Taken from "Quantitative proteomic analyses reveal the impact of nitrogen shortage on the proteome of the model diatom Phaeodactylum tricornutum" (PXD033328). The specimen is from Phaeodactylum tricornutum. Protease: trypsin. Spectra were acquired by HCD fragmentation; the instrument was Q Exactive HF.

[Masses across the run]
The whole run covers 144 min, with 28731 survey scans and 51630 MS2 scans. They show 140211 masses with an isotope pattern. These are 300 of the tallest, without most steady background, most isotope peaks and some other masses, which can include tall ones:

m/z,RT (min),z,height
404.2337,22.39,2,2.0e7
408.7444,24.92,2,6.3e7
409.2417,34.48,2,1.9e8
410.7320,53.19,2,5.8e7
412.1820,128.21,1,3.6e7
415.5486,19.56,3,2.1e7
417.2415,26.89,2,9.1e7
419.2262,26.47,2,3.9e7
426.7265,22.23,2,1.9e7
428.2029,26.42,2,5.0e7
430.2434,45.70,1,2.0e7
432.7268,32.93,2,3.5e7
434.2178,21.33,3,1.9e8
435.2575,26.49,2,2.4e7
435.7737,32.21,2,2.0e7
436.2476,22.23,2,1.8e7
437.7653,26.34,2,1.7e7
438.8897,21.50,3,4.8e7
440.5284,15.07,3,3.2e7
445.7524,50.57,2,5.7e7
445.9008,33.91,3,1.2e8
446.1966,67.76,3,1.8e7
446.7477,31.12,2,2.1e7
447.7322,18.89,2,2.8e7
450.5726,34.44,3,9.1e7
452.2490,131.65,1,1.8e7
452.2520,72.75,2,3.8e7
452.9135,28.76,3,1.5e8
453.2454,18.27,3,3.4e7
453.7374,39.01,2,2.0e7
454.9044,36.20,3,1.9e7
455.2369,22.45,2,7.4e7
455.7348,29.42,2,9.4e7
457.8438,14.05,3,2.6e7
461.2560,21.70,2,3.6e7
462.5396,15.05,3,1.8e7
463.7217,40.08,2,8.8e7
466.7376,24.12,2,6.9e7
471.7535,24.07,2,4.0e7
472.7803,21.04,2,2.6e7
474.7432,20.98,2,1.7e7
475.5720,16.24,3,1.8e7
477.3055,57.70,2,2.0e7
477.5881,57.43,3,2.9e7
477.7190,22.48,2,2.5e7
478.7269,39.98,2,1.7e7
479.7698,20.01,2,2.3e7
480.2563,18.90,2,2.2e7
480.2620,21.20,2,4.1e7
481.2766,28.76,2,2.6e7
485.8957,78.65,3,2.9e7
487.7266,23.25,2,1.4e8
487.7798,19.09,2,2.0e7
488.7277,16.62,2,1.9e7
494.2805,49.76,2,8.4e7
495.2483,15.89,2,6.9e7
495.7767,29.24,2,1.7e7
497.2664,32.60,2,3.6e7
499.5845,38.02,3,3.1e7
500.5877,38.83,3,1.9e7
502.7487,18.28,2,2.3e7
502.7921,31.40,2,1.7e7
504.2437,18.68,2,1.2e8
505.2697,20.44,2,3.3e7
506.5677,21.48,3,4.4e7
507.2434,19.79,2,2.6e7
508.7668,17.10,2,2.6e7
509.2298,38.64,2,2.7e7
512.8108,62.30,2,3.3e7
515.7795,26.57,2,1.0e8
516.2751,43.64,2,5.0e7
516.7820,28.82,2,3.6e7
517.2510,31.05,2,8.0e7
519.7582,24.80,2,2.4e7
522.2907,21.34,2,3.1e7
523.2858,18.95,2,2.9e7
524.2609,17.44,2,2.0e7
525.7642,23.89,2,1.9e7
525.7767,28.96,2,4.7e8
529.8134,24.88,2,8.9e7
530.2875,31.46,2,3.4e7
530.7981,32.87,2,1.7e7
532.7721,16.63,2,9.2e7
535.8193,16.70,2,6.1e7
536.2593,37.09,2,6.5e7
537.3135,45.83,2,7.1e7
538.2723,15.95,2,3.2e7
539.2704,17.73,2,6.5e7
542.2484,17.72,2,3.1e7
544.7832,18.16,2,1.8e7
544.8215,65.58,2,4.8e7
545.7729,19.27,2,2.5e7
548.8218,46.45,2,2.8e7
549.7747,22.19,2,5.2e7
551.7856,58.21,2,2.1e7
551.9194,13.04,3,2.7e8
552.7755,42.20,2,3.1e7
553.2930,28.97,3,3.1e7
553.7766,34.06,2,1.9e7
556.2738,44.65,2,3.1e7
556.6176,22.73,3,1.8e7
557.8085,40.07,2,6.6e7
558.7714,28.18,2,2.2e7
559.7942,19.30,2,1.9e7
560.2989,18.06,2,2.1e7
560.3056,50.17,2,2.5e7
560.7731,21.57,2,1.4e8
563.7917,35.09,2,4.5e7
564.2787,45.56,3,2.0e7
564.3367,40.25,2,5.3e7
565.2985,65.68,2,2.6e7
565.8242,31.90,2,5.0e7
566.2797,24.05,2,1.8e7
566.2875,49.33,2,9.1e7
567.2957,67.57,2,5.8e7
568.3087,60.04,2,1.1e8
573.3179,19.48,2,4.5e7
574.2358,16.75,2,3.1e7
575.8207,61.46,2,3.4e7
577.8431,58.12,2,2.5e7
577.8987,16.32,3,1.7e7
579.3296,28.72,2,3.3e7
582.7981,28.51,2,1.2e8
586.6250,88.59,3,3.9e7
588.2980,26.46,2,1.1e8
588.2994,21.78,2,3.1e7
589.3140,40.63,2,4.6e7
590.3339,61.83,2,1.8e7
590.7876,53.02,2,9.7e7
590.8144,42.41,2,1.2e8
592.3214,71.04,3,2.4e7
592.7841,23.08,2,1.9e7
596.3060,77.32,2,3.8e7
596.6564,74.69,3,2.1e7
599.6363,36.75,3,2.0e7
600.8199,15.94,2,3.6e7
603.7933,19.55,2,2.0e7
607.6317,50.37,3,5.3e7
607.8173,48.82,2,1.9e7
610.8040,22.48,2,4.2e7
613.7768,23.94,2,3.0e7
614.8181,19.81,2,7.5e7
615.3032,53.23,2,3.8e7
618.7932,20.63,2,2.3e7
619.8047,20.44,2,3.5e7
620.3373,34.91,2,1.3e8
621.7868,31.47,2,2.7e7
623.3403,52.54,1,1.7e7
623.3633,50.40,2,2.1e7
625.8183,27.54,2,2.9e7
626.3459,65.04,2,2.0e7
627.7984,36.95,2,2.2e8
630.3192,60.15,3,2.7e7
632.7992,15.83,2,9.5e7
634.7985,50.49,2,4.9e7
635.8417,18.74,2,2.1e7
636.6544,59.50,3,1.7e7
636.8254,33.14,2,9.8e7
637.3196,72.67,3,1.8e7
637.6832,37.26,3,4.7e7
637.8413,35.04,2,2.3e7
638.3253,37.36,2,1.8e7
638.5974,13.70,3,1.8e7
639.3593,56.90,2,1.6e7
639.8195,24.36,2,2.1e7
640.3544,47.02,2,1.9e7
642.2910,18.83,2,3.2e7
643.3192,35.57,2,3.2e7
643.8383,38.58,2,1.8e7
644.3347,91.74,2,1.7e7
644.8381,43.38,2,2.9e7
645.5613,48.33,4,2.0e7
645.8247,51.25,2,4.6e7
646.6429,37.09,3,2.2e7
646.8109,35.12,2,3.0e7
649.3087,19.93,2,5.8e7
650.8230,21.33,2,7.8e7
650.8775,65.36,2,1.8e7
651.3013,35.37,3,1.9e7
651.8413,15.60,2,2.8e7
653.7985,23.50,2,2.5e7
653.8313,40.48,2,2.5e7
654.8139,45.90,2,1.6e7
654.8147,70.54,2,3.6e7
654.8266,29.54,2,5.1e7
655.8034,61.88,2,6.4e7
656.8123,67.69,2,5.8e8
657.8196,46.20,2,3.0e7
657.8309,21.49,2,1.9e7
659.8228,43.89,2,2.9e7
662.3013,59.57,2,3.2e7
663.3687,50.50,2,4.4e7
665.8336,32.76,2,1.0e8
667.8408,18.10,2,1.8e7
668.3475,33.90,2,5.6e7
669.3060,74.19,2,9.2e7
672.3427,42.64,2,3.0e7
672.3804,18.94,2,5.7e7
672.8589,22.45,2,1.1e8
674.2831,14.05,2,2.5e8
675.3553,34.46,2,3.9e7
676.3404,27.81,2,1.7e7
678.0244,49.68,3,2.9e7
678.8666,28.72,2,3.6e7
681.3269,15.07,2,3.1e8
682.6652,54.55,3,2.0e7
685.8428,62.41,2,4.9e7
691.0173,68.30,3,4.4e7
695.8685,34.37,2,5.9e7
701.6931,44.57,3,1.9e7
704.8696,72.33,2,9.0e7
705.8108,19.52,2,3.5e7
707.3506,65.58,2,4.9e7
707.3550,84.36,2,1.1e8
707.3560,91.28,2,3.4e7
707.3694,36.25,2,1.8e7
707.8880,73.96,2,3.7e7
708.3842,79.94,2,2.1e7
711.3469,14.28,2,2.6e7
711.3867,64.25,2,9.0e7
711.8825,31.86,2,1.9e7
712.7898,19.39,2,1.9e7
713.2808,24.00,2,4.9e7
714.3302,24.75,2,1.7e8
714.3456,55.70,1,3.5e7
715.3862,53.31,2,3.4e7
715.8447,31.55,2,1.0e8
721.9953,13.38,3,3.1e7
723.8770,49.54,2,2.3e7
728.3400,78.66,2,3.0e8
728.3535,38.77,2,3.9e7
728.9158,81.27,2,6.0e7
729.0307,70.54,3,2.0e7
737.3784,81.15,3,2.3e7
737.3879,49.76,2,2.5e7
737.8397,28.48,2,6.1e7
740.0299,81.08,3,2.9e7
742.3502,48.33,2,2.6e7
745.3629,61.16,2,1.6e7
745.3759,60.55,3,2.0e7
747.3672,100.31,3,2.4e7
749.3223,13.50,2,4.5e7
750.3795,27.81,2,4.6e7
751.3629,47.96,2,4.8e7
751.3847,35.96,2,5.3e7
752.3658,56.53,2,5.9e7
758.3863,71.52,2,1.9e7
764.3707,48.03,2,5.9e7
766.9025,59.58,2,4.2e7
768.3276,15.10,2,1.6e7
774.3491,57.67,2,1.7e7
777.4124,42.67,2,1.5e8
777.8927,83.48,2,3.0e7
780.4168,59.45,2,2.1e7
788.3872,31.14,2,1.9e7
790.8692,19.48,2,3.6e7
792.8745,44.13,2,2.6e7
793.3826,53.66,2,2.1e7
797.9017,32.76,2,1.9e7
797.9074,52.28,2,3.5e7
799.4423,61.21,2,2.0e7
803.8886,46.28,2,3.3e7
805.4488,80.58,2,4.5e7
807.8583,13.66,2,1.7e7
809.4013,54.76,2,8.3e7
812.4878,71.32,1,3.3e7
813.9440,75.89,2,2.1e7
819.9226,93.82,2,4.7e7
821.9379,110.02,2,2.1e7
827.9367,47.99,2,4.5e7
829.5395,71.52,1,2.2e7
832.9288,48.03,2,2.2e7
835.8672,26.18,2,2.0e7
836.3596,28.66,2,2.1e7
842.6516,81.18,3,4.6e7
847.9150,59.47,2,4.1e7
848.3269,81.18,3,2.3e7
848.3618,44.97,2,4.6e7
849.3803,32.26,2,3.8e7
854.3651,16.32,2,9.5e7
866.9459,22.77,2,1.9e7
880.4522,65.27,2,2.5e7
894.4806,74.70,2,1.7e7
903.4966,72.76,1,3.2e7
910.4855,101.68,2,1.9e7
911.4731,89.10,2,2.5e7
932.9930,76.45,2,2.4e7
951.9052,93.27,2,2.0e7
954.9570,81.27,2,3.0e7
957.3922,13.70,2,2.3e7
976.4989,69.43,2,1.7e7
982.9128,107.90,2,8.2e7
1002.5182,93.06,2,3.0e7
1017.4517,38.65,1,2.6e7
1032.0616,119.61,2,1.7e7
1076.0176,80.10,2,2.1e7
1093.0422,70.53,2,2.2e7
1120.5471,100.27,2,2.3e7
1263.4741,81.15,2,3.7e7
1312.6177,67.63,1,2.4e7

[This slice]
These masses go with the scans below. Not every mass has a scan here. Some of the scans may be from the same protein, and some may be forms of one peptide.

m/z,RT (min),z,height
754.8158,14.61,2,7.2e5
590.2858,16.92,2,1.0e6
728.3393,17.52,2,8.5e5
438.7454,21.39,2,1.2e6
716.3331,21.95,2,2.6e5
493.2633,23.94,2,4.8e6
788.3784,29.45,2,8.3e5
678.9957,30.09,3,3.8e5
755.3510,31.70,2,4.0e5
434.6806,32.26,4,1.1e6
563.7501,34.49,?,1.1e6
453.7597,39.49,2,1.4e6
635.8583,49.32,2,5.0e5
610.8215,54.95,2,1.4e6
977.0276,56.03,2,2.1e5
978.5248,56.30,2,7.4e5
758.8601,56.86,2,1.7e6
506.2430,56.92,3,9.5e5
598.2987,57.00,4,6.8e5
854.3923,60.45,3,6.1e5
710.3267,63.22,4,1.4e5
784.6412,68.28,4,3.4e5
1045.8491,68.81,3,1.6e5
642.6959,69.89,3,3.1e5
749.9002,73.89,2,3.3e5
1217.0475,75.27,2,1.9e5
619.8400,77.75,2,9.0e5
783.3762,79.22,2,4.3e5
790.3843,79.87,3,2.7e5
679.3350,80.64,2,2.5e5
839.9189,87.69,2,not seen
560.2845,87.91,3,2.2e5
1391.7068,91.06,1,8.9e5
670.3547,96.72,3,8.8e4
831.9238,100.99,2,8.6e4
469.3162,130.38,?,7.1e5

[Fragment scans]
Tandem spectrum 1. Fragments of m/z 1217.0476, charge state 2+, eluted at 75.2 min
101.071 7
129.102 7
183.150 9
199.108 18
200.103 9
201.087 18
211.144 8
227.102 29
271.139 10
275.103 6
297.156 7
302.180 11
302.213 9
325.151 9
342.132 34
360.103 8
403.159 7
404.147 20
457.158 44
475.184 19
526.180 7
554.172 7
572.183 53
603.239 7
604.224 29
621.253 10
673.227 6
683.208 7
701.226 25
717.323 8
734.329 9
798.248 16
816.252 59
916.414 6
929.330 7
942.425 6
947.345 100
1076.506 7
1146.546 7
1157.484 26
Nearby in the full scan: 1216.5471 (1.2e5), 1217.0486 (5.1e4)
Annotated peaks: 947.345 y8, 1157.484 y10 +PL, 621.253 b5, 734.329 b6 +I, 1146.546 b11, 929.330 y8-H2O, 275.103 b2-NH3, 403.159 b3-H2O, 404.147 b3-NH3, 475.184 b4-NH3, 603.239 b5-H2O, 604.224 b5-NH3, 916.414 b8-NH3, 101.071 a1, 271.139 int(QAA), 297.156 int(AQP), 342.132 int(PED), 360.103 int(EDD), 457.158 int(PEDD), 572.183 int(PEDDD), 701.226 int(PEDDDE)
Best hit: QYEAEIQAAAAQPLPEDDDEDL picked at isotope +2
Reliability: 0.60

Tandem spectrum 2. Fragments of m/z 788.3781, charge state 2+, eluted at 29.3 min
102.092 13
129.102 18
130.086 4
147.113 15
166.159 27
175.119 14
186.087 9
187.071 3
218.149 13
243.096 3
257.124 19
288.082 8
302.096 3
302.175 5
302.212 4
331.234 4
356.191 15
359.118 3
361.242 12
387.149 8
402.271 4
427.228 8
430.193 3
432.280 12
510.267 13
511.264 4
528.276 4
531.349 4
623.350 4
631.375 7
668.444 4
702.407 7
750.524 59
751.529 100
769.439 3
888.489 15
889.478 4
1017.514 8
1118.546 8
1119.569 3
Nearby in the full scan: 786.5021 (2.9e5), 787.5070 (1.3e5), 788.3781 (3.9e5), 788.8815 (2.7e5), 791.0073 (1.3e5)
Annotated peaks: 147.113 y1 +K, 218.149 y2 +A, 331.234 y3 +L, 402.271 y4 +A, 631.375 y7 +SAA, 702.407 y8 +A, 888.489 y10 +GE, 1017.514 y11 +E, 387.149 b4, 130.086 y1-NH3, 129.102 a2, 288.082 int(GDD), 302.096 int(DDA), 359.118 int(GDDA)
Best hit: VGDDATEGEASAAALAK
Reliability: 0.99

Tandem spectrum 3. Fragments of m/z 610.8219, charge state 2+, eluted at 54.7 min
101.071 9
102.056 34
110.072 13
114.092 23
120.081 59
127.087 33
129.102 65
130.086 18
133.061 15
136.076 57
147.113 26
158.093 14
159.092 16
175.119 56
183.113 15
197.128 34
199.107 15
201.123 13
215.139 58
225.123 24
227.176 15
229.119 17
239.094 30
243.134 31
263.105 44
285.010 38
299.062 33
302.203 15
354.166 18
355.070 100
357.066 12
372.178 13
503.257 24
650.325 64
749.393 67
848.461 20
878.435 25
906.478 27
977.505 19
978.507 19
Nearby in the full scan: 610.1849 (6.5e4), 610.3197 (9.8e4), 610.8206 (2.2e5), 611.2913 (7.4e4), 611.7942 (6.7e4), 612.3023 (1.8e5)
Annotated peaks: 175.119 y1 +R, 503.257 y4 +AQE, 650.325 y5 +F, 749.393 y6 +V, 848.461 y7 +V, 977.505 y8 +E, 243.134 b2 +EL, 372.178 b3 +E, 158.093 y1-NH3, 225.123 b2-H2O, 354.166 b3-H2O, 102.056 a1, 215.139 a2, 201.123 int(EV-CO), 229.119 int(EV), 101.071 Imm-Q, 120.081 Imm-F, 978.507 y8 iso1
Best hit: ELEVVFAQER picked at isotope +1
Reliability: 0.99

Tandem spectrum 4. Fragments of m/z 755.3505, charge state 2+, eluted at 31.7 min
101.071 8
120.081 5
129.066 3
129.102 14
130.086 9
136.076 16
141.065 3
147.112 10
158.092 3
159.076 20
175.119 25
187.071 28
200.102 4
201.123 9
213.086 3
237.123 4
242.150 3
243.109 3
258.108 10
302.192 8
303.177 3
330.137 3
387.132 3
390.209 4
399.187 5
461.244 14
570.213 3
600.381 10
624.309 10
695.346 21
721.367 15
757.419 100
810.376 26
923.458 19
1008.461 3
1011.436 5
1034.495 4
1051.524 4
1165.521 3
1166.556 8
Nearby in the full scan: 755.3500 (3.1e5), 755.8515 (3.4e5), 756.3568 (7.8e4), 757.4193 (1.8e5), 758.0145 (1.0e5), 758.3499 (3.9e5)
Annotated peaks: 175.119 y1 +R, 303.177 y2 +Q, 390.209 y3 +S, 461.244 y4 +A, 624.309 y5 +Y, 695.346 y6 +A, 810.376 y7 +D, 923.458 y8 +L, 1051.524 y9 +Q, 187.071 b2 +DA, 258.108 b3 +A, 158.092 y1-NH3, 1034.495 y9-NH3, 570.213 b6-NH3, 159.076 a2, 242.150 int(QL), 243.109 int(NQ), 101.071 Imm-Q, 136.076 Imm-Y
Best hit: DAASNQLDAYASQR
Reliability: 0.99

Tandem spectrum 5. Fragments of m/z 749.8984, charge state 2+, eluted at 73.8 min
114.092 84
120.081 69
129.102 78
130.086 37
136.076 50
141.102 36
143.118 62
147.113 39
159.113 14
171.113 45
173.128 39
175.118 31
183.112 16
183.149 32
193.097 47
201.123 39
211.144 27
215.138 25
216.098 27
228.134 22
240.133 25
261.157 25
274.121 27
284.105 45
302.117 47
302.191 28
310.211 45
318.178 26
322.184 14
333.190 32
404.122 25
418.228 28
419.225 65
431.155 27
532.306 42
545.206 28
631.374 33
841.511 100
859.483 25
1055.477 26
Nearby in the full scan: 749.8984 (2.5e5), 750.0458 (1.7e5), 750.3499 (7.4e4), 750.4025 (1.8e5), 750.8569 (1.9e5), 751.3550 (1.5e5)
Annotated peaks: 147.113 y1 +K, 261.157 y2 +N, 318.178 y3 +G, 419.225 y4 +T, 532.306 y5 +L, 631.374 y6 +V, 841.511 y8 +PI, 302.117 b2 +[Acetyl]-VC[Carbamidomethyl], 431.155 b3 +E, 545.206 b4 +N, 129.102 y1-H2O, 130.086 y1-NH3, 284.105 b2-H2O, 114.092 a1, 274.121 a2, 183.149 int(IP-CO), 211.144 int(IP), 215.138 int(LT), 228.134 int(NI), 310.211 int(PIV), 404.122 int(C[Carbamidomethyl]EN)
Best hit: [Acetyl]-VC[Carbamidomethyl]ENIPIVLTGNK
Reliability: 0.90

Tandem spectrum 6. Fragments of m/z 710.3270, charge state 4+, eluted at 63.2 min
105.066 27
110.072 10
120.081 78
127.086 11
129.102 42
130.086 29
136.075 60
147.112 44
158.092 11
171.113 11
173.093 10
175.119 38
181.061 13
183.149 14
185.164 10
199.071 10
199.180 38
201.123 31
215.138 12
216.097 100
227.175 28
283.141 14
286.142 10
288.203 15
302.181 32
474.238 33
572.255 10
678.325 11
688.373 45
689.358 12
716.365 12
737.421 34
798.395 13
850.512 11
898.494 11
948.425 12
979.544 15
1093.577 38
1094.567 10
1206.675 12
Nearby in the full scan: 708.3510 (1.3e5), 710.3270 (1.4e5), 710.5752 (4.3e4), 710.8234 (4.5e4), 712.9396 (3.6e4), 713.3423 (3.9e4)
Annotated peaks: none made
Best hit: unidentified

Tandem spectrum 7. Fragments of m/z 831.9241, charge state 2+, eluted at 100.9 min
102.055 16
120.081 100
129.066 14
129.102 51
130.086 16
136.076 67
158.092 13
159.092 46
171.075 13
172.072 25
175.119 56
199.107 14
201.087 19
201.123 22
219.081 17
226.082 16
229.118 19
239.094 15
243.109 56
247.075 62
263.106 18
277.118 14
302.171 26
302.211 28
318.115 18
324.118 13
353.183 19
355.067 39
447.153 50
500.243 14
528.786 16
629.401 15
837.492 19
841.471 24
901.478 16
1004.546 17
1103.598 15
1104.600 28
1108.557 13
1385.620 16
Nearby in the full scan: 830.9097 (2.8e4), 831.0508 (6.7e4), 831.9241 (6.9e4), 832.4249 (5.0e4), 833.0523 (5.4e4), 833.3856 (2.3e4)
Annotated peaks: 175.119 y1 +R, 629.401 y5, 841.471 y7 +PD, 1004.546 y8 +Y, 1103.598 y9 +V, 247.075 b2 +DM, 318.115 b3 +A, 447.153 b4 +E, 158.092 y1-NH3, 219.081 a2, 102.055 Imm-E, 136.076 Imm-Y
Best hit: DMAEIVYPDIVELR
Reliability: 0.99

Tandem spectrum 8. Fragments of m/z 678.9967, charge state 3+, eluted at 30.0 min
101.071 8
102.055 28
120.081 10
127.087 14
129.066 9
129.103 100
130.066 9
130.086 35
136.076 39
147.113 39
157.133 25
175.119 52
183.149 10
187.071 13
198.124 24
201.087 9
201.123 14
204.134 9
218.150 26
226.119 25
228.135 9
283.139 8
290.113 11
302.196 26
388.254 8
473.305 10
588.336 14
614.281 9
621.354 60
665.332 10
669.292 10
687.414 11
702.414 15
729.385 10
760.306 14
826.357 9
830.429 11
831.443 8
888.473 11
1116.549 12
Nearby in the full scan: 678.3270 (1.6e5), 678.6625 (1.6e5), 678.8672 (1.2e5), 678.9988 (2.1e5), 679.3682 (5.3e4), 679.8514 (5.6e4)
Annotated peaks: 147.113 y1 +K, 218.150 y2 +A, 473.305 y5 +AAL, 702.414 y8 +ASA, 888.473 y10 +GE, 201.087 b2 +EA, 129.103 y1-H2O, 130.086 y1-NH3, 201.123 y2-NH3, 826.357 b8-H2O, 102.055 a1
Best hit: EAEKVGDDATEGEASAAALAK picked at isotope +2
Reliability: 0.90

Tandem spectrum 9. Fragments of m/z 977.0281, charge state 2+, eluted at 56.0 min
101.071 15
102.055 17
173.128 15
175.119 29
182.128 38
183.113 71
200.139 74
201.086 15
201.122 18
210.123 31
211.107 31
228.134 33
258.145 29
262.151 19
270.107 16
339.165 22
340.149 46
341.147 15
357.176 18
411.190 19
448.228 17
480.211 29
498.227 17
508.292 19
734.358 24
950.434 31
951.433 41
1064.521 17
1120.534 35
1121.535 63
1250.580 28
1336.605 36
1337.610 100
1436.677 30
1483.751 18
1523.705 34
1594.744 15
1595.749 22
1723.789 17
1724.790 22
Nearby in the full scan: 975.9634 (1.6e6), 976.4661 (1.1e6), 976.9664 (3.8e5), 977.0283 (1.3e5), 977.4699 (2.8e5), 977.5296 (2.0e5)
Annotated peaks: 175.119 y1 +R, 1483.751 y13, 201.122 b2 +TV, 258.145 b3 +G, 183.113 b2-H2O, 173.128 a2, 101.071 Imm-Q, 102.055 Imm-E
Best hit: TVGIVGGQQIQQQAQELR
Reliability: 0.60
Likely interfering peptide: QVEASVSEGLSESQAWSR [z=2] - 228.134 b2, 262.151 y2, 357.176 b3, 448.228 y3, 734.358 y6, 950.434 y8, 1120.534 y10, 1336.605 y12

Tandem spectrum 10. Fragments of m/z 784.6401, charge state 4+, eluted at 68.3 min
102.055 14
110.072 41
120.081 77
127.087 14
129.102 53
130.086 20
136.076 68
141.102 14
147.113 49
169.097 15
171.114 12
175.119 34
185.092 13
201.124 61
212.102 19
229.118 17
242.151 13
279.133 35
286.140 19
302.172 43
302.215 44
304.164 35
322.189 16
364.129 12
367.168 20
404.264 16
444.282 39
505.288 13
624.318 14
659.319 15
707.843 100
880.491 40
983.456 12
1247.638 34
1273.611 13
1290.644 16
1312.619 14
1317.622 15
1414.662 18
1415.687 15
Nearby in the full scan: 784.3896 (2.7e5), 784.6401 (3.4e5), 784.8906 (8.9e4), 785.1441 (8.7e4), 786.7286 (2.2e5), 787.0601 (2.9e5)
Annotated peaks: 175.119 y1 +R, 404.264 y3 +TK, 1317.622 y11, 659.319 y11²⁺, 1414.662 y12 +P, 707.843 y12²⁺, 201.124 b2 +LS, 102.055 Imm-E, 110.072 Imm-H, 120.081 Imm-F
Best hit: LSGDNQLHFVEAPALQPPETQIDDDTKR picked at isotope +1
Reliability: 0.35
Alternative assignments: LSGDN[Deamidated]QLHFVEAPALQPPETQIDDDTKR 0.20

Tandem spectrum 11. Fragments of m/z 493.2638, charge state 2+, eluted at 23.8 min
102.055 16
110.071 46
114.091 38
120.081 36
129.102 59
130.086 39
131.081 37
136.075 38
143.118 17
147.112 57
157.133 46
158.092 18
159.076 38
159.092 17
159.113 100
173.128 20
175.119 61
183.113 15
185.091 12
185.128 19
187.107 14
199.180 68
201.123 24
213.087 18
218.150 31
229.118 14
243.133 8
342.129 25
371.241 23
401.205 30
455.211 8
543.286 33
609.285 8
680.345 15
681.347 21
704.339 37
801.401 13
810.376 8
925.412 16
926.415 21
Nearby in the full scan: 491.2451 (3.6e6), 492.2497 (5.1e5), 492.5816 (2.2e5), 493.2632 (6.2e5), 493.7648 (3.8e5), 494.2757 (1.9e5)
Annotated peaks: 147.112 y1 +K, 218.150 y2 +A, 704.339 y6, 801.401 y7 +P, 401.205 y7²⁺, 185.128 b2 +LA, 129.102 y1-H2O, 130.086 y1-NH3, 201.123 y2-NH3, 157.133 a2, 342.129 int(PDE), 455.211 int(PDEL), 102.055 Imm-E
Best hit: LAPDELEAK
Reliability: 0.99

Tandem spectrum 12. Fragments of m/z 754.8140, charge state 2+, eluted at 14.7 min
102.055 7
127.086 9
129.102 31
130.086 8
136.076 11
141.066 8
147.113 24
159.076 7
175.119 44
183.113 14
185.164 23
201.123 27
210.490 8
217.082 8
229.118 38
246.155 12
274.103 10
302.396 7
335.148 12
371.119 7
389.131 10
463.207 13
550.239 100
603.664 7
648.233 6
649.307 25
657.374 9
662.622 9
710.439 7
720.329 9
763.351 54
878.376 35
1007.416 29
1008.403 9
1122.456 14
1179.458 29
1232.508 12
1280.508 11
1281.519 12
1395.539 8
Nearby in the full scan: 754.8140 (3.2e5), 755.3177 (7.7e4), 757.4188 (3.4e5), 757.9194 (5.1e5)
Annotated peaks: 175.119 y1 +R, 335.148 y2 +C[Carbamidomethyl], 463.207 y3 +Q, 550.239 y4 +S, 649.307 y5 +V, 763.351 y6 +N, 878.376 y7 +D, 1007.416 y8 +E, 1122.456 y9 +D, 1179.458 y10 +G, 1280.508 y11 +T, 1395.539 y12 +D, 229.118 b2 +ID, 201.123 a2, 141.066 int(TG-H2O), 159.076 int(TG), 217.082 int(DT), 274.103 int(DTG), 389.131 int(DTGD), 102.055 Imm-E, 1281.519 y11 iso1
Best hit: IDTGDEDNVSQC[Carbamidomethyl]R
Reliability: 0.99

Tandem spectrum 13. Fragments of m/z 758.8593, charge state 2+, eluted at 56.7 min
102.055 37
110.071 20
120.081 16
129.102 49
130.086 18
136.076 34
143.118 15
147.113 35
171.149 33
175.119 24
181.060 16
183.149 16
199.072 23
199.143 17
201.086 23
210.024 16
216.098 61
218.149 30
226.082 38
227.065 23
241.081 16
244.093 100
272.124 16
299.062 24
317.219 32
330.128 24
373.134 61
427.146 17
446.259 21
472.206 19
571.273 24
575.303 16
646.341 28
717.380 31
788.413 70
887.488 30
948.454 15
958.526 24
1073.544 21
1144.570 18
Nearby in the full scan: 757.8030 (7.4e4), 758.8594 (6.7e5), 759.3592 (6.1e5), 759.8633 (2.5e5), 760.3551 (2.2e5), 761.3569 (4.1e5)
Annotated peaks: 147.113 y1 +K, 218.149 y2 +A, 317.219 y3 +V, 446.259 y4 +E, 575.303 y5 +E, 646.341 y6 +A, 717.380 y7 +A, 788.413 y8 +A, 887.488 y9 +V, 958.526 y10 +A, 1073.544 y11 +D, 1144.570 y12 +A, 244.093 b2 +NE, 373.134 b3 +E, 129.102 y1-H2O, 130.086 y1-NH3, 226.082 b2-H2O, 227.065 b2-NH3, 427.146 b4-NH3, 216.098 a2, 201.086 int(EA), 272.124 int(AAE), 330.128 int(EEA), 102.055 Imm-E
Best hit: NEEADAVAAAEEVAK
Reliability: 0.99

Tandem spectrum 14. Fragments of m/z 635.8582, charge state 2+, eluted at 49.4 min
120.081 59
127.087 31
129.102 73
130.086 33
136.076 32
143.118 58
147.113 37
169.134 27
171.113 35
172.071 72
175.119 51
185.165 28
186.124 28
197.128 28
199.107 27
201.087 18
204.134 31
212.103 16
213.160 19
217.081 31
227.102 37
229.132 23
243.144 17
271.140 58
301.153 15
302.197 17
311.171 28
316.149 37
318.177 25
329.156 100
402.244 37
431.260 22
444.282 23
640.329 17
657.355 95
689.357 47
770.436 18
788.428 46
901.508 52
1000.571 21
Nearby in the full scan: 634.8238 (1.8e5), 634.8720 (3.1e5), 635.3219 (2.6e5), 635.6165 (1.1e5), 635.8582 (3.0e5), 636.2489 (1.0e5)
Annotated peaks: 175.119 y1 +R, 402.244 y4 +VAG, 689.357 y7 +ATD, 788.428 y8 +V, 901.508 y9 +L, 1000.571 y10 +V, 172.071 b2 +GN, 271.140 b3 +V, 301.153 y6-NH3²⁺, 243.144 a3, 316.149 int(TDV)
Best hit: GNVVLVATDVAGR
Reliability: 0.99

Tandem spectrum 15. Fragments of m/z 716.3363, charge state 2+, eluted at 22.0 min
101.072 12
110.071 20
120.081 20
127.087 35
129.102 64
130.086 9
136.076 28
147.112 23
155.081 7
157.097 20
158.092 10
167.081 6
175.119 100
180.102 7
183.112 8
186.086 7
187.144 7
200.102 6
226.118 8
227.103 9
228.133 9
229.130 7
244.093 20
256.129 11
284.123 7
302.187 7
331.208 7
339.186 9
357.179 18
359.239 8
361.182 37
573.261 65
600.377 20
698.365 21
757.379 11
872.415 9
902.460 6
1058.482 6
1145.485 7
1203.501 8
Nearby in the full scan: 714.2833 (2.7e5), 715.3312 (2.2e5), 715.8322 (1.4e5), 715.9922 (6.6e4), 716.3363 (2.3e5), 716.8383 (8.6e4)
Annotated peaks: 175.119 y1 +R, 361.182 y3 +GE, 573.261 y5 +PD, 757.379 y7 +AL, 872.415 y8 +D, 1058.482 y10 +GE, 1145.485 y11 +S, 157.097 b2 +GV, 228.133 b3 +A, 158.092 y1-NH3, 129.102 a2
Best hit: GVAGSGEDALPDGER picked at isotope +2
Reliability: 0.99

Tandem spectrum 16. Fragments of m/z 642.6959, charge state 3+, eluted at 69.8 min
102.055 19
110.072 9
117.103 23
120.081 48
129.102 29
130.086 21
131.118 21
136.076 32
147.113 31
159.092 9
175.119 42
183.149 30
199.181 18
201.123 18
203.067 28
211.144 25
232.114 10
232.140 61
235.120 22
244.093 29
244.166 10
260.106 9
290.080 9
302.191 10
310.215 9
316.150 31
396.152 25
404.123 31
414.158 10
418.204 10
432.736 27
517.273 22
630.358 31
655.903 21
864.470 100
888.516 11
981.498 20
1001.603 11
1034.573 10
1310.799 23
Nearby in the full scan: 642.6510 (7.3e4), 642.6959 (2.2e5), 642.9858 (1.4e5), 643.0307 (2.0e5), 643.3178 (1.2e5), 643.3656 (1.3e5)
Annotated peaks: 147.113 y1 +K, 888.516 y8, 1001.603 y9 +L, 1310.799 y12 +PIV, 655.903 y12²⁺, 260.106 b2 +VC[Carbamidomethyl], 129.102 y1-H2O, 130.086 y1-NH3, 232.114 a2, 102.055 Imm-E
Best hit: VC[Carbamidomethyl]ENIPIVLTGNKVEIK
Reliability: 0.90

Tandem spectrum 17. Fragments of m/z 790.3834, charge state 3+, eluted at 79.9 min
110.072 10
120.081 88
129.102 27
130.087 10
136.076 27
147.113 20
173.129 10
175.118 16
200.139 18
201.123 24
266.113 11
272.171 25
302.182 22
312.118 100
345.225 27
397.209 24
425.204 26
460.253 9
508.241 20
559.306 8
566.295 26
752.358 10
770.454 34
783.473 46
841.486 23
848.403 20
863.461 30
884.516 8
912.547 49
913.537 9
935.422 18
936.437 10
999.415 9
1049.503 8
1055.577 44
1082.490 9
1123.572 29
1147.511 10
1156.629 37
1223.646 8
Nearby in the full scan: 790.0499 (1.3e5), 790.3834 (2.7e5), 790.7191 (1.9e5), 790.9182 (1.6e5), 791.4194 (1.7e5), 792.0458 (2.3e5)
Annotated peaks: 147.113 y1 +K, 201.123 b2 +SL, 566.295 b5 +EVH, 863.461 b8 +PSL, 1123.572 b10 +PY, 129.102 y1-H2O, 130.087 y1-NH3, 559.306 y5-CH4SO, 848.403 y8-CH4SO, 173.129 a2, 110.072 Imm-H, 120.081 Imm-F, 136.076 Imm-Y
Best hit: SLEVHPSLPYVFSSSDDM[Oxidation]TIK picked at isotope +1
Reliability: 0.90

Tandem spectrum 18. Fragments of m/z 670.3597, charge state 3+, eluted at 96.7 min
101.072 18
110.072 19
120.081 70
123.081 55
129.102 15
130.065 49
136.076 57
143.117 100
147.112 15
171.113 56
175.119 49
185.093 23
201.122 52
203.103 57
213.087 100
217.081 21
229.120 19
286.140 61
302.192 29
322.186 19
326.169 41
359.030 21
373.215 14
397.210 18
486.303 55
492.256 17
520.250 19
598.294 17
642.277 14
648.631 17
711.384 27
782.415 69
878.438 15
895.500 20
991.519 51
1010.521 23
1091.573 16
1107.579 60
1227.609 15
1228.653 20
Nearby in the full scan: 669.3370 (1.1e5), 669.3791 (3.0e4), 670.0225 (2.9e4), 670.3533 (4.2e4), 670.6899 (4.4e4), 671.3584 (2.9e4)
Annotated peaks: 175.119 y1 +R, 373.215 y3 +PT, 486.303 y4 +L, 878.438 y7 +NYD, 991.519 y8 +I, 171.113 b2 +GL, 286.140 b3 +D, 143.117 a2, 326.169 int(DIP), 520.250 int(PDVAH), 110.072 Imm-H, 136.076 Imm-Y
Best hit: GLDIPDVAHVINYDLPTR picked at isotope +1
Reliability: 0.90

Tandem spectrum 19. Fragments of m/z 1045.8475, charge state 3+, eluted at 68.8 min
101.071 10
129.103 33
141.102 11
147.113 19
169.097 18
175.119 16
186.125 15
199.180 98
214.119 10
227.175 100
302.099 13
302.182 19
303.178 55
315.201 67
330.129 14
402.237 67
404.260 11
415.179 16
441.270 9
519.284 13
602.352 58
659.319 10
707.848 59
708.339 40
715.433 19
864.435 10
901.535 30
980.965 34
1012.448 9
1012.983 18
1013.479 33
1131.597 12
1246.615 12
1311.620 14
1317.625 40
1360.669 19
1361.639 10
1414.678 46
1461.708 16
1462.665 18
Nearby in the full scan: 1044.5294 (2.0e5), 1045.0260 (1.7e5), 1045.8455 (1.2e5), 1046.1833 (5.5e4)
Annotated peaks: 175.119 y1 +R, 404.260 y3 +TK, 519.284 y4 +D, 1317.625 y11, 659.319 y11²⁺, 1414.678 y12 +P, 707.848 y12²⁺, 864.435 y15²⁺ +ALQ[Deamidated], 1012.983 y18²⁺ +EAP, 1311.620 b12, 1461.708 b14-H2O, 101.071 Imm-Q, 1013.479 y18²⁺ iso1
Best hit: LSGDNQLHFVEAPALQ[Deamidated]PPETQIDDDTKR
Reliability: 0.45
Alternative assignments: LSGDNQLHFVEAPALQPPETQIDDDTKR picked at isotope +1 0.30; LSGDN[Deamidated]QLHFVEAPALQPPETQIDDDTKR 0.10

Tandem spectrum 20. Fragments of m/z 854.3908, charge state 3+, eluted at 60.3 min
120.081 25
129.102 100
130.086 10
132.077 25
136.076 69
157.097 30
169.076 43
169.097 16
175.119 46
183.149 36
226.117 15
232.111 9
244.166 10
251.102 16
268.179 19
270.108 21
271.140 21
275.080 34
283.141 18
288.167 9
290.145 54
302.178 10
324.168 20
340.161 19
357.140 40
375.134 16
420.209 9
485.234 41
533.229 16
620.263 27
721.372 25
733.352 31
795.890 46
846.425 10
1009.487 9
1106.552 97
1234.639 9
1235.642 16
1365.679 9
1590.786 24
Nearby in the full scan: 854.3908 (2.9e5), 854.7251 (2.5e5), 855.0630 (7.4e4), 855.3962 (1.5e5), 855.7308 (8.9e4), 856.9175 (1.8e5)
Annotated peaks: 175.119 y1 +R, 290.145 y2 +D, 533.229 y5 +GAD, 620.263 y6 +S, 733.352 y7 +L, 846.425 y8 +I, 1009.487 y9 +Y, 1106.552 y10 +P, 1234.639 y11 +K, 1590.786 y15, 795.890 y15²⁺, 157.097 b2 +GV, 271.140 b3 +N, 129.102 a2, 275.080 int(NC[Carbamidomethyl]), 357.140 int(PSGD), 375.134 int(C[Carbamidomethyl]VD), 485.234 int(PSGDK), 136.076 Imm-Y
Best hit: GVNC[Carbamidomethyl]VDYYPSGDKPYILSGADDR
Reliability: 0.99

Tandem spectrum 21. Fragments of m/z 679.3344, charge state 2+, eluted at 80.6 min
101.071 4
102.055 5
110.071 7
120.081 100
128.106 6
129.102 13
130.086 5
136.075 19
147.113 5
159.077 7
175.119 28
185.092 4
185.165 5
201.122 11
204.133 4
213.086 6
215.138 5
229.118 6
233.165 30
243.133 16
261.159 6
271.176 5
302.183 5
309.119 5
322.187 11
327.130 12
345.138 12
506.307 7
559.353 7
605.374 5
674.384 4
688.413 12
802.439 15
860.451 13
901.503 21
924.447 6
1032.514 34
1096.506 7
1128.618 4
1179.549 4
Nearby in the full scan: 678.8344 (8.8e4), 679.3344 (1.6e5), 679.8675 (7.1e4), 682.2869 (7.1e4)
Annotated peaks: 175.119 y1 +R, 506.307 y4 +AFL, 605.374 y5 +V, 924.447 y8 +GDM[Oxidation], 1096.506 y10 +GD, 261.159 b2 +LF, 271.176 y2-NH3, 688.413 y6-CH4SO, 1032.514 y10-CH4SO, 233.165 a2, 120.081 Imm-F
Best hit: LFGDGDM[Oxidation]VAFLR picked at isotope +1
Reliability: 0.80

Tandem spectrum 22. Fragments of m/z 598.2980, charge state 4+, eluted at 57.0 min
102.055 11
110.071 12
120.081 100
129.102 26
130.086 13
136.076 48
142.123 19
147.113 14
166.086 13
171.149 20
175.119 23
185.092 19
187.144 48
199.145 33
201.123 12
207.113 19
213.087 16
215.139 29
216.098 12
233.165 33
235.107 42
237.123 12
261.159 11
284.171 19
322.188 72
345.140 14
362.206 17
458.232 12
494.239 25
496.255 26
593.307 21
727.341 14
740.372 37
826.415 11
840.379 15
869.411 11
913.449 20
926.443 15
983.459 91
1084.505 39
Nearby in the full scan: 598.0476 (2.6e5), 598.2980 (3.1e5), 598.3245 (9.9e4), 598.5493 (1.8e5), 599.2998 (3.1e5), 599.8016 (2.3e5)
Annotated peaks: 147.113 y1 +K, 284.171 y2 +H, 496.255 y4 +PD, 166.086 y4³⁺, 840.379 y7 +TQD, 261.159 b2 +FL, 129.102 y1-H2O, 130.086 y1-NH3, 233.165 a2, 362.206 a3, 345.140 int(ESQ), 102.055 Imm-E, 110.071 Imm-H, 120.081 Imm-F
Best hit: FLESQGFKEEALAVTQDPDHK picked at isotope +1
Reliability: 0.90

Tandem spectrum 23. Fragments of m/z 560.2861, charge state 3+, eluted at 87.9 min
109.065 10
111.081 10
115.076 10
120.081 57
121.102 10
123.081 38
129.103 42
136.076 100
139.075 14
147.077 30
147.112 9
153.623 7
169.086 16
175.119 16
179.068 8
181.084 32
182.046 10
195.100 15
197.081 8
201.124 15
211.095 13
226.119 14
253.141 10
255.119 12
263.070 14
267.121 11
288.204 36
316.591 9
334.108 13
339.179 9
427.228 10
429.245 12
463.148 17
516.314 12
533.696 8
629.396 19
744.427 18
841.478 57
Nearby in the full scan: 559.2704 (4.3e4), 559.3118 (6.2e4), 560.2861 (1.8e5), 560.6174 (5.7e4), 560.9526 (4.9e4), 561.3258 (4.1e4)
Relative to scan 7, the neutral mass is about 16.00 Da heavier. Recurring here: scan 7's y1, y5 and y7. Shifted by that mass: scan 7's b2 to 263.070, b4 to 463.148.
Annotated peaks: 175.119 y1 +R, 288.204 y2 +L, 516.314 y4 +VE, 629.396 y5 +I, 744.427 y6 +D, 841.478 y7 +P, 263.070 b2 +DM[Oxidation], 334.108 b3 +A, 463.148 b4 +E, 136.076 Imm-Y
Best hit: DM[Oxidation]AEIVYPDIVELR
Reliability: 0.99

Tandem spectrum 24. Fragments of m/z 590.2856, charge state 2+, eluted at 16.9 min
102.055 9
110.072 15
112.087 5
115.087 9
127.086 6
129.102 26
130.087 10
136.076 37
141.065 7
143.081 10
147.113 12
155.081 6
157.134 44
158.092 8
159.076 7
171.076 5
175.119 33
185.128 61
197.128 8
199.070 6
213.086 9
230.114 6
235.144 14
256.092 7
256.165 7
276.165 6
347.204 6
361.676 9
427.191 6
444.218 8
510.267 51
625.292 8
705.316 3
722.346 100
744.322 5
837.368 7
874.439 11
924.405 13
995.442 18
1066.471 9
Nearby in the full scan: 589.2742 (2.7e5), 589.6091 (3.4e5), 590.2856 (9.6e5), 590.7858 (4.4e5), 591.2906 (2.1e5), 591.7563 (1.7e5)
Annotated peaks: 175.119 y1 +R, 276.165 y2 +T, 347.204 y3 +A, 510.267 y4 +Y, 625.292 y5 +D, 722.346 y6 +P, 361.676 y6²⁺, 837.368 y7 +D, 924.405 y8 +S, 995.442 y9 +A, 1066.471 y10 +A, 185.128 b2 +LA, 256.165 b3 +A, 158.092 y1-NH3, 705.316 y6-NH3, 157.134 a2, 115.087 int(AA-CO), 141.065 int(AS-H2O), 143.081 int(AA), 159.076 int(AS), 213.086 int(DP), 230.114 int(AAS), 112.087 Imm-R-NH3, 136.076 Imm-Y
Best hit: LAASDPDYATR
Reliability: 0.99

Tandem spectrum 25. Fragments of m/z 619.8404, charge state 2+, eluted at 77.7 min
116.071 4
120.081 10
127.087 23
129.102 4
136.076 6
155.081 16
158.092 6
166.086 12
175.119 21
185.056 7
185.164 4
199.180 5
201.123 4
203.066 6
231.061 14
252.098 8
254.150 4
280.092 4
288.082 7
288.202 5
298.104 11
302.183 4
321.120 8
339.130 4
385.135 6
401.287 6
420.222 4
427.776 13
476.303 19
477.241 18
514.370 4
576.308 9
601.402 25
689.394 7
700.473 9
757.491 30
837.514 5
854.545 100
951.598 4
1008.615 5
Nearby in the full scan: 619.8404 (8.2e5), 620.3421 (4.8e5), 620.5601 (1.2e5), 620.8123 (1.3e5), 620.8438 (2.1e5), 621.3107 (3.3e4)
Annotated peaks: 175.119 y1 +R, 288.202 y2 +I, 401.287 y3 +L, 514.370 y4 +L, 601.402 y5 +S, 700.473 y6 +V, 757.491 y7 +G, 854.545 y8 +P, 427.776 y8²⁺, 951.598 y9 +P, 476.303 y9²⁺, 1008.615 y10 +G, 231.061 b2 +DD, 288.082 b3 +G, 385.135 b4 +P, 158.092 y1-NH3, 837.514 y8-NH3, 203.066 a2, 127.087 int(GP-CO), 155.081 int(GP), 201.123 int(SL), 254.150 int(PGV)
Best hit: DDGPPGVSLLIR
Reliability: 0.99

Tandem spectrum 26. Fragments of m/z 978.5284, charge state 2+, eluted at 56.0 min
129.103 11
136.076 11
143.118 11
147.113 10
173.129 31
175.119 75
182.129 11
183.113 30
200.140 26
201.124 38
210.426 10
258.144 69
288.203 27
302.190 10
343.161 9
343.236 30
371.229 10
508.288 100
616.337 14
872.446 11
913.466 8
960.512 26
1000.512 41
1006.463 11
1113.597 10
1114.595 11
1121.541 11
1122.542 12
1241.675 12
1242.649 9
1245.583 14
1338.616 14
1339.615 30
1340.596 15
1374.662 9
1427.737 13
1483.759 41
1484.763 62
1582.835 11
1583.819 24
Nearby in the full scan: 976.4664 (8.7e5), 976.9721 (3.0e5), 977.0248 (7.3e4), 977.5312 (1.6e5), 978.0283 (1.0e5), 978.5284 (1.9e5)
Annotated peaks: 175.119 y1 +R, 288.203 y2 +L, 616.337 y5 +AQE, 872.446 y7 +QQ, 1000.512 y8 +Q, 1113.597 y9 +I, 1241.675 y10 +Q, 1427.737 y12 +GQ[Deamidated], 1484.763 y13 +G, 1583.819 y14 +V, 201.124 b2 +TV, 258.144 b3 +G, 371.229 b4 +I, 183.113 b2-H2O, 173.129 a2, 343.236 a4, 343.161 int(VGGQ[Deamidated]), 1114.595 y9 iso1
Best hit: TVGIVGGQ[Deamidated]QIQQQAQELR picked at isotope +2
Reliability: 0.40
Alternative assignments: TVGIVGGQQ[Deamidated]IQQQAQELR picked at isotope +2 0.25; TVGIVGGQQIQQQAQELR picked at isotope +3 0.20

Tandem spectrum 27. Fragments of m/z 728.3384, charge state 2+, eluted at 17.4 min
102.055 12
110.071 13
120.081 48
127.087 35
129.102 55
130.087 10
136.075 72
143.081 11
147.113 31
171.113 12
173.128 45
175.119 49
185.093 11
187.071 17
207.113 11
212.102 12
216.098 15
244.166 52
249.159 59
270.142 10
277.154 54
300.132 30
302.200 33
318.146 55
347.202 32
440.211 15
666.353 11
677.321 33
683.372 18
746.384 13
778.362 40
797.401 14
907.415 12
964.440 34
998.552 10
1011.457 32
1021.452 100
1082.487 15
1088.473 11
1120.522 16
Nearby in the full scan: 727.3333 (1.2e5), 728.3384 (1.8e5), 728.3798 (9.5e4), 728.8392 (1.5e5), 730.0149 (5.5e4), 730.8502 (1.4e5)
Annotated peaks: 175.119 y1 +R, 347.202 y3 +TA, 677.321 y7, 778.362 y8 +T, 907.415 y9 +E, 964.440 y10 +G, 1021.452 y11 +G, 1120.522 y12 +V, 318.146 b3-H2O, 207.113 a2, 216.098 int(GSA), 102.055 Imm-E, 120.081 Imm-F
Best hit: FSTVGGETGSADTAR
Reliability: 0.99

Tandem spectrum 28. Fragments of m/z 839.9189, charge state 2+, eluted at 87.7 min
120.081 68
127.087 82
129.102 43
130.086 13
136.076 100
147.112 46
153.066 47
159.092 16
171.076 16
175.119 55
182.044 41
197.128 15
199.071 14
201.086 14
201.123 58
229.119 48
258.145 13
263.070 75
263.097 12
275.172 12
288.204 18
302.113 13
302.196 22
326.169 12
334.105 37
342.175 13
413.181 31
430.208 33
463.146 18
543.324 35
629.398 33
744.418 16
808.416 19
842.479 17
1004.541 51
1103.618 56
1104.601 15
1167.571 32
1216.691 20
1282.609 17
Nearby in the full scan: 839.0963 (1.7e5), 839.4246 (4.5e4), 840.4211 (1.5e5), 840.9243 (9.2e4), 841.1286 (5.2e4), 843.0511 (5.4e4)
The same neutral mass as scan 23, in a different charge state and at about the same time. Shared peaks include scan 23's b2, b3, b4, y1, y2, y5 and y6.
Annotated peaks: 175.119 y1 +R, 288.204 y2 +L, 629.398 y5 +IVE, 744.418 y6 +D, 1004.541 y8 +YP, 1103.618 y9 +V, 1216.691 y10 +I, 263.070 b2 +DM[Oxidation], 334.105 b3 +A, 463.146 b4 +E, 199.071 b2-CH4SO, 326.169 int(PDI), 136.076 Imm-Y
Best hit: DM[Oxidation]AEIVYPDIVELR
Reliability: 0.99

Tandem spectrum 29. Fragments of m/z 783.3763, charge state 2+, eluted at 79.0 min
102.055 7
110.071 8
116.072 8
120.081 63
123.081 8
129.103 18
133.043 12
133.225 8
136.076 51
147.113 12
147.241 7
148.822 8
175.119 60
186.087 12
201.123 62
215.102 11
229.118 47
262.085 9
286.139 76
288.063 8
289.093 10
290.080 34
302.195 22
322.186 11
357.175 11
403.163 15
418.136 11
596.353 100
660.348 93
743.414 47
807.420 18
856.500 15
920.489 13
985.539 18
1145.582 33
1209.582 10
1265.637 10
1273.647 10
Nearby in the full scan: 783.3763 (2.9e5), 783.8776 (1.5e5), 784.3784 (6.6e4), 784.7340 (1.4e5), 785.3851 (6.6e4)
Annotated peaks: 175.119 y1 +R, 660.348 y5, 807.420 y6 +F, 920.489 y7 +L, 1209.582 y9 +C[Carbamidomethyl]E, 229.118 b2 +DL, 286.139 b3 +G, 357.175 b4 +A, 596.353 y5-CH4SO, 856.500 y7-CH4SO, 985.539 y8-CH4SO, 1145.582 y9-CH4SO, 201.123 a2, 262.085 int(C[Carbamidomethyl]E-CO), 290.080 int(C[Carbamidomethyl]E), 403.163 int(C[Carbamidomethyl]EL), 418.136 int(GAC[Carbamidomethyl]E), 102.055 Imm-E, 120.081 Imm-F, 133.043 Imm-C(cam)
Best hit: DLGAC[Carbamidomethyl]ELFPQM[Oxidation]LR
Reliability: 0.99

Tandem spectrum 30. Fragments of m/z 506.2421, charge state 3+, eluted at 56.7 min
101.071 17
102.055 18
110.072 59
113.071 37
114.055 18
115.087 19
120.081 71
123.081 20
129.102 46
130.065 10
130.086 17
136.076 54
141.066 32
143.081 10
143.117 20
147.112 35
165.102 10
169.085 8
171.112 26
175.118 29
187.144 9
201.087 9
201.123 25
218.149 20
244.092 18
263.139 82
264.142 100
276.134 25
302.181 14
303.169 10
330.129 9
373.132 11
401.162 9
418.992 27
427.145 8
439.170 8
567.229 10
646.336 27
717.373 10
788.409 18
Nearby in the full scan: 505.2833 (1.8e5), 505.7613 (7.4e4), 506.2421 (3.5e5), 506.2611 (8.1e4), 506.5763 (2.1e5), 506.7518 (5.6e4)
Same neutral mass as scan 13, in a different charge state and at about the same time. Shared peaks include scan 13's b2, b3, y1, y2, y6, y7 and y8.
Annotated peaks: 147.112 y1 +K, 218.149 y2 +A, 646.336 y6, 717.373 y7 +A, 788.409 y8 +A, 244.092 b2 +NE, 373.132 b3 +E, 129.102 y1-H2O, 130.086 y1-NH3, 201.123 y2-NH3, 427.145 b4-NH3, 102.055 Imm-E
Best hit: NEEADAVAAAEEVAK
Reliability: 0.99

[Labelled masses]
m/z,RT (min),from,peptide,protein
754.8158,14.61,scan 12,IDTGDEDNVSQC[Carbamidomethyl]R,Catalase (A0A8J9X883)
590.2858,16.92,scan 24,LAASDPDYATR,Catalase (A0A8J9X883)
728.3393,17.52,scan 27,FSTVGGETGSADTAR,Catalase (A0A8J9X883)
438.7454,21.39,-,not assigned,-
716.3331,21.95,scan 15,GVAGSGEDALPDGER picked at isotope +2,COPbeta2
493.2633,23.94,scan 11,LAPDELEAK,Uncharacterized protein (B7FQZ8)
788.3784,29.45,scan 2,VGDDATEGEASAAALAK,Uncharacterized protein (B7FQZ8)
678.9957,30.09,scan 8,EAEKVGDDATEGEASAAALAK picked at isotope +2,Uncharacterized protein (B7FQZ8)
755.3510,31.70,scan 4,DAASNQLDAYASQR,Catalase (A0A8J9X883)
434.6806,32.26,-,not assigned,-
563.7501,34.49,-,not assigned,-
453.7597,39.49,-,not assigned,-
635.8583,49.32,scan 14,GNVVLVATDVAGR,RNA helicase (A0A8J9S1R7)
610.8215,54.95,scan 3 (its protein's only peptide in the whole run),ELEVVFAQER picked at isotope +1,RRM domain-containing protein (A0A8J9X2J0) (rests on one peptide)
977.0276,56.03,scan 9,TVGIVGGQQIQQQAQELR (uncertain),"RNA helicase (A0A8J9S1R7), if the peptide is right"
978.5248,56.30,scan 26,TVGIVGGQ[Deamidated]QIQQQAQELR picked at isotope +2 (uncertain),RNA helicase (A0A8J9S1R7)
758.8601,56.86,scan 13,NEEADAVAAAEEVAK,Uncharacterized protein (B7FQZ8)
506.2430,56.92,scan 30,NEEADAVAAAEEVAK,Uncharacterized protein (B7FQZ8)
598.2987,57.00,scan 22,FLESQGFKEEALAVTQDPDHK picked at isotope +1,COPbeta2
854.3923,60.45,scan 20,GVNC[Carbamidomethyl]VDYYPSGDKPYILSGADDR,COPbeta2
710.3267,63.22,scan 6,not assigned,-
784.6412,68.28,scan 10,LSGDNQLHFVEAPALQPPETQIDDDTKR picked at isotope +1 (only a guess),"GTP-binding nuclear protein (A0A8J9X2M1), if the peptide is right"
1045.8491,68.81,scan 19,LSGDNQLHFVEAPALQ[Deamidated]PPETQIDDDTKR (uncertain),GTP-binding nuclear protein (A0A8J9X2M1)
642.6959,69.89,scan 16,VC[Carbamidomethyl]ENIPIVLTGNKVEIK,GTP-binding nuclear protein (A0A8J9X2M1)
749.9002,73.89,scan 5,[Acetyl]-VC[Carbamidomethyl]ENIPIVLTGNK,GTP-binding nuclear protein (A0A8J9X2M1)
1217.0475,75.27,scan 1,QYEAEIQAAAAQPLPEDDDEDL picked at isotope +2 (uncertain),"GTP-binding nuclear protein (A0A8J9X2M1), if the peptide is right"
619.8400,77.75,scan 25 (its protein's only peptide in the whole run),DDGPPGVSLLIR,RRM domain-containing protein (A0A8J9X2J0) (rests on one peptide)
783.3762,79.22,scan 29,DLGAC[Carbamidomethyl]ELFPQM[Oxidation]LR,COPbeta2
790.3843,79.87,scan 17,SLEVHPSLPYVFSSSDDM[Oxidation]TIK picked at isotope +1,COPbeta2
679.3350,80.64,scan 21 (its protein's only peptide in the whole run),LFGDGDM[Oxidation]VAFLR picked at isotope +1 (uncertain),"YdbS-like PH domain-containing protein (A0A8J9X4Q9), if the peptide is right (rests on one peptide)"
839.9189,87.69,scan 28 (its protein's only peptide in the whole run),DM[Oxidation]AEIVYPDIVELR,YdbS-like PH domain-containing protein (A0A8J9X4Q9) (rests on one peptide)
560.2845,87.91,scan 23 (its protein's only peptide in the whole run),DM[Oxidation]AEIVYPDIVELR,YdbS-like PH domain-containing protein (A0A8J9X4Q9) (rests on one peptide)
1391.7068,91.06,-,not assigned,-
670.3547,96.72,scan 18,GLDIPDVAHVINYDLPTR picked at isotope +1,RNA helicase (A0A8J9S1R7)
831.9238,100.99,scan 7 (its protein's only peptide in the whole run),DMAEIVYPDIVELR,YdbS-like PH domain-containing protein (A0A8J9X4Q9) (rests on one peptide)
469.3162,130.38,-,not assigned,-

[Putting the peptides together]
- Scans 2, 8, 11, 13 and 30: 4 peptides of Uncharacterized protein (PHATRDRAFT_43207, B7FQZ8). These scans cover residues 626-634 and 650-685 of its 702 residues.
- Scans 3 and 25: 2 peptides of RRM domain-containing protein (PTTT1_LOCUS10935, A0A8J9X2J0). These scans cover residues 12-23 and 88-97 of its 106 residues.
- Scans 4, 12, 24 and 27: 4 peptides of Catalase (PTTT1_LOCUS50403, A0A8J9X883). These scans cover residues 9-22, 119-133, 259-269 and 447-459 of its 566 residues.
- Scans 5, 16 and 19: 3 peptides of GTP-binding nuclear protein (PTTT1_LOCUS23564, A0A8J9X2M1). These scans cover residues 99-115 and 156-183 of its 205 residues. Scans 1 and 10 may belong here too.
- Scans 14, 18 and 26: 3 peptides of RNA helicase (PTTT1_LOCUS9386, A0A8J9S1R7). These scans cover residues 148-165 and 365-395 of its 462 residues. Scan 9 may belong here too.
- Scans 15, 17, 20, 22 and 29: 5 peptides of Coatomer subunit beta' (COPbeta2, B7FZS9). These scans cover residues 104-124, 187-209, 329-343, 350-362 and 636-656 of its 962 residues.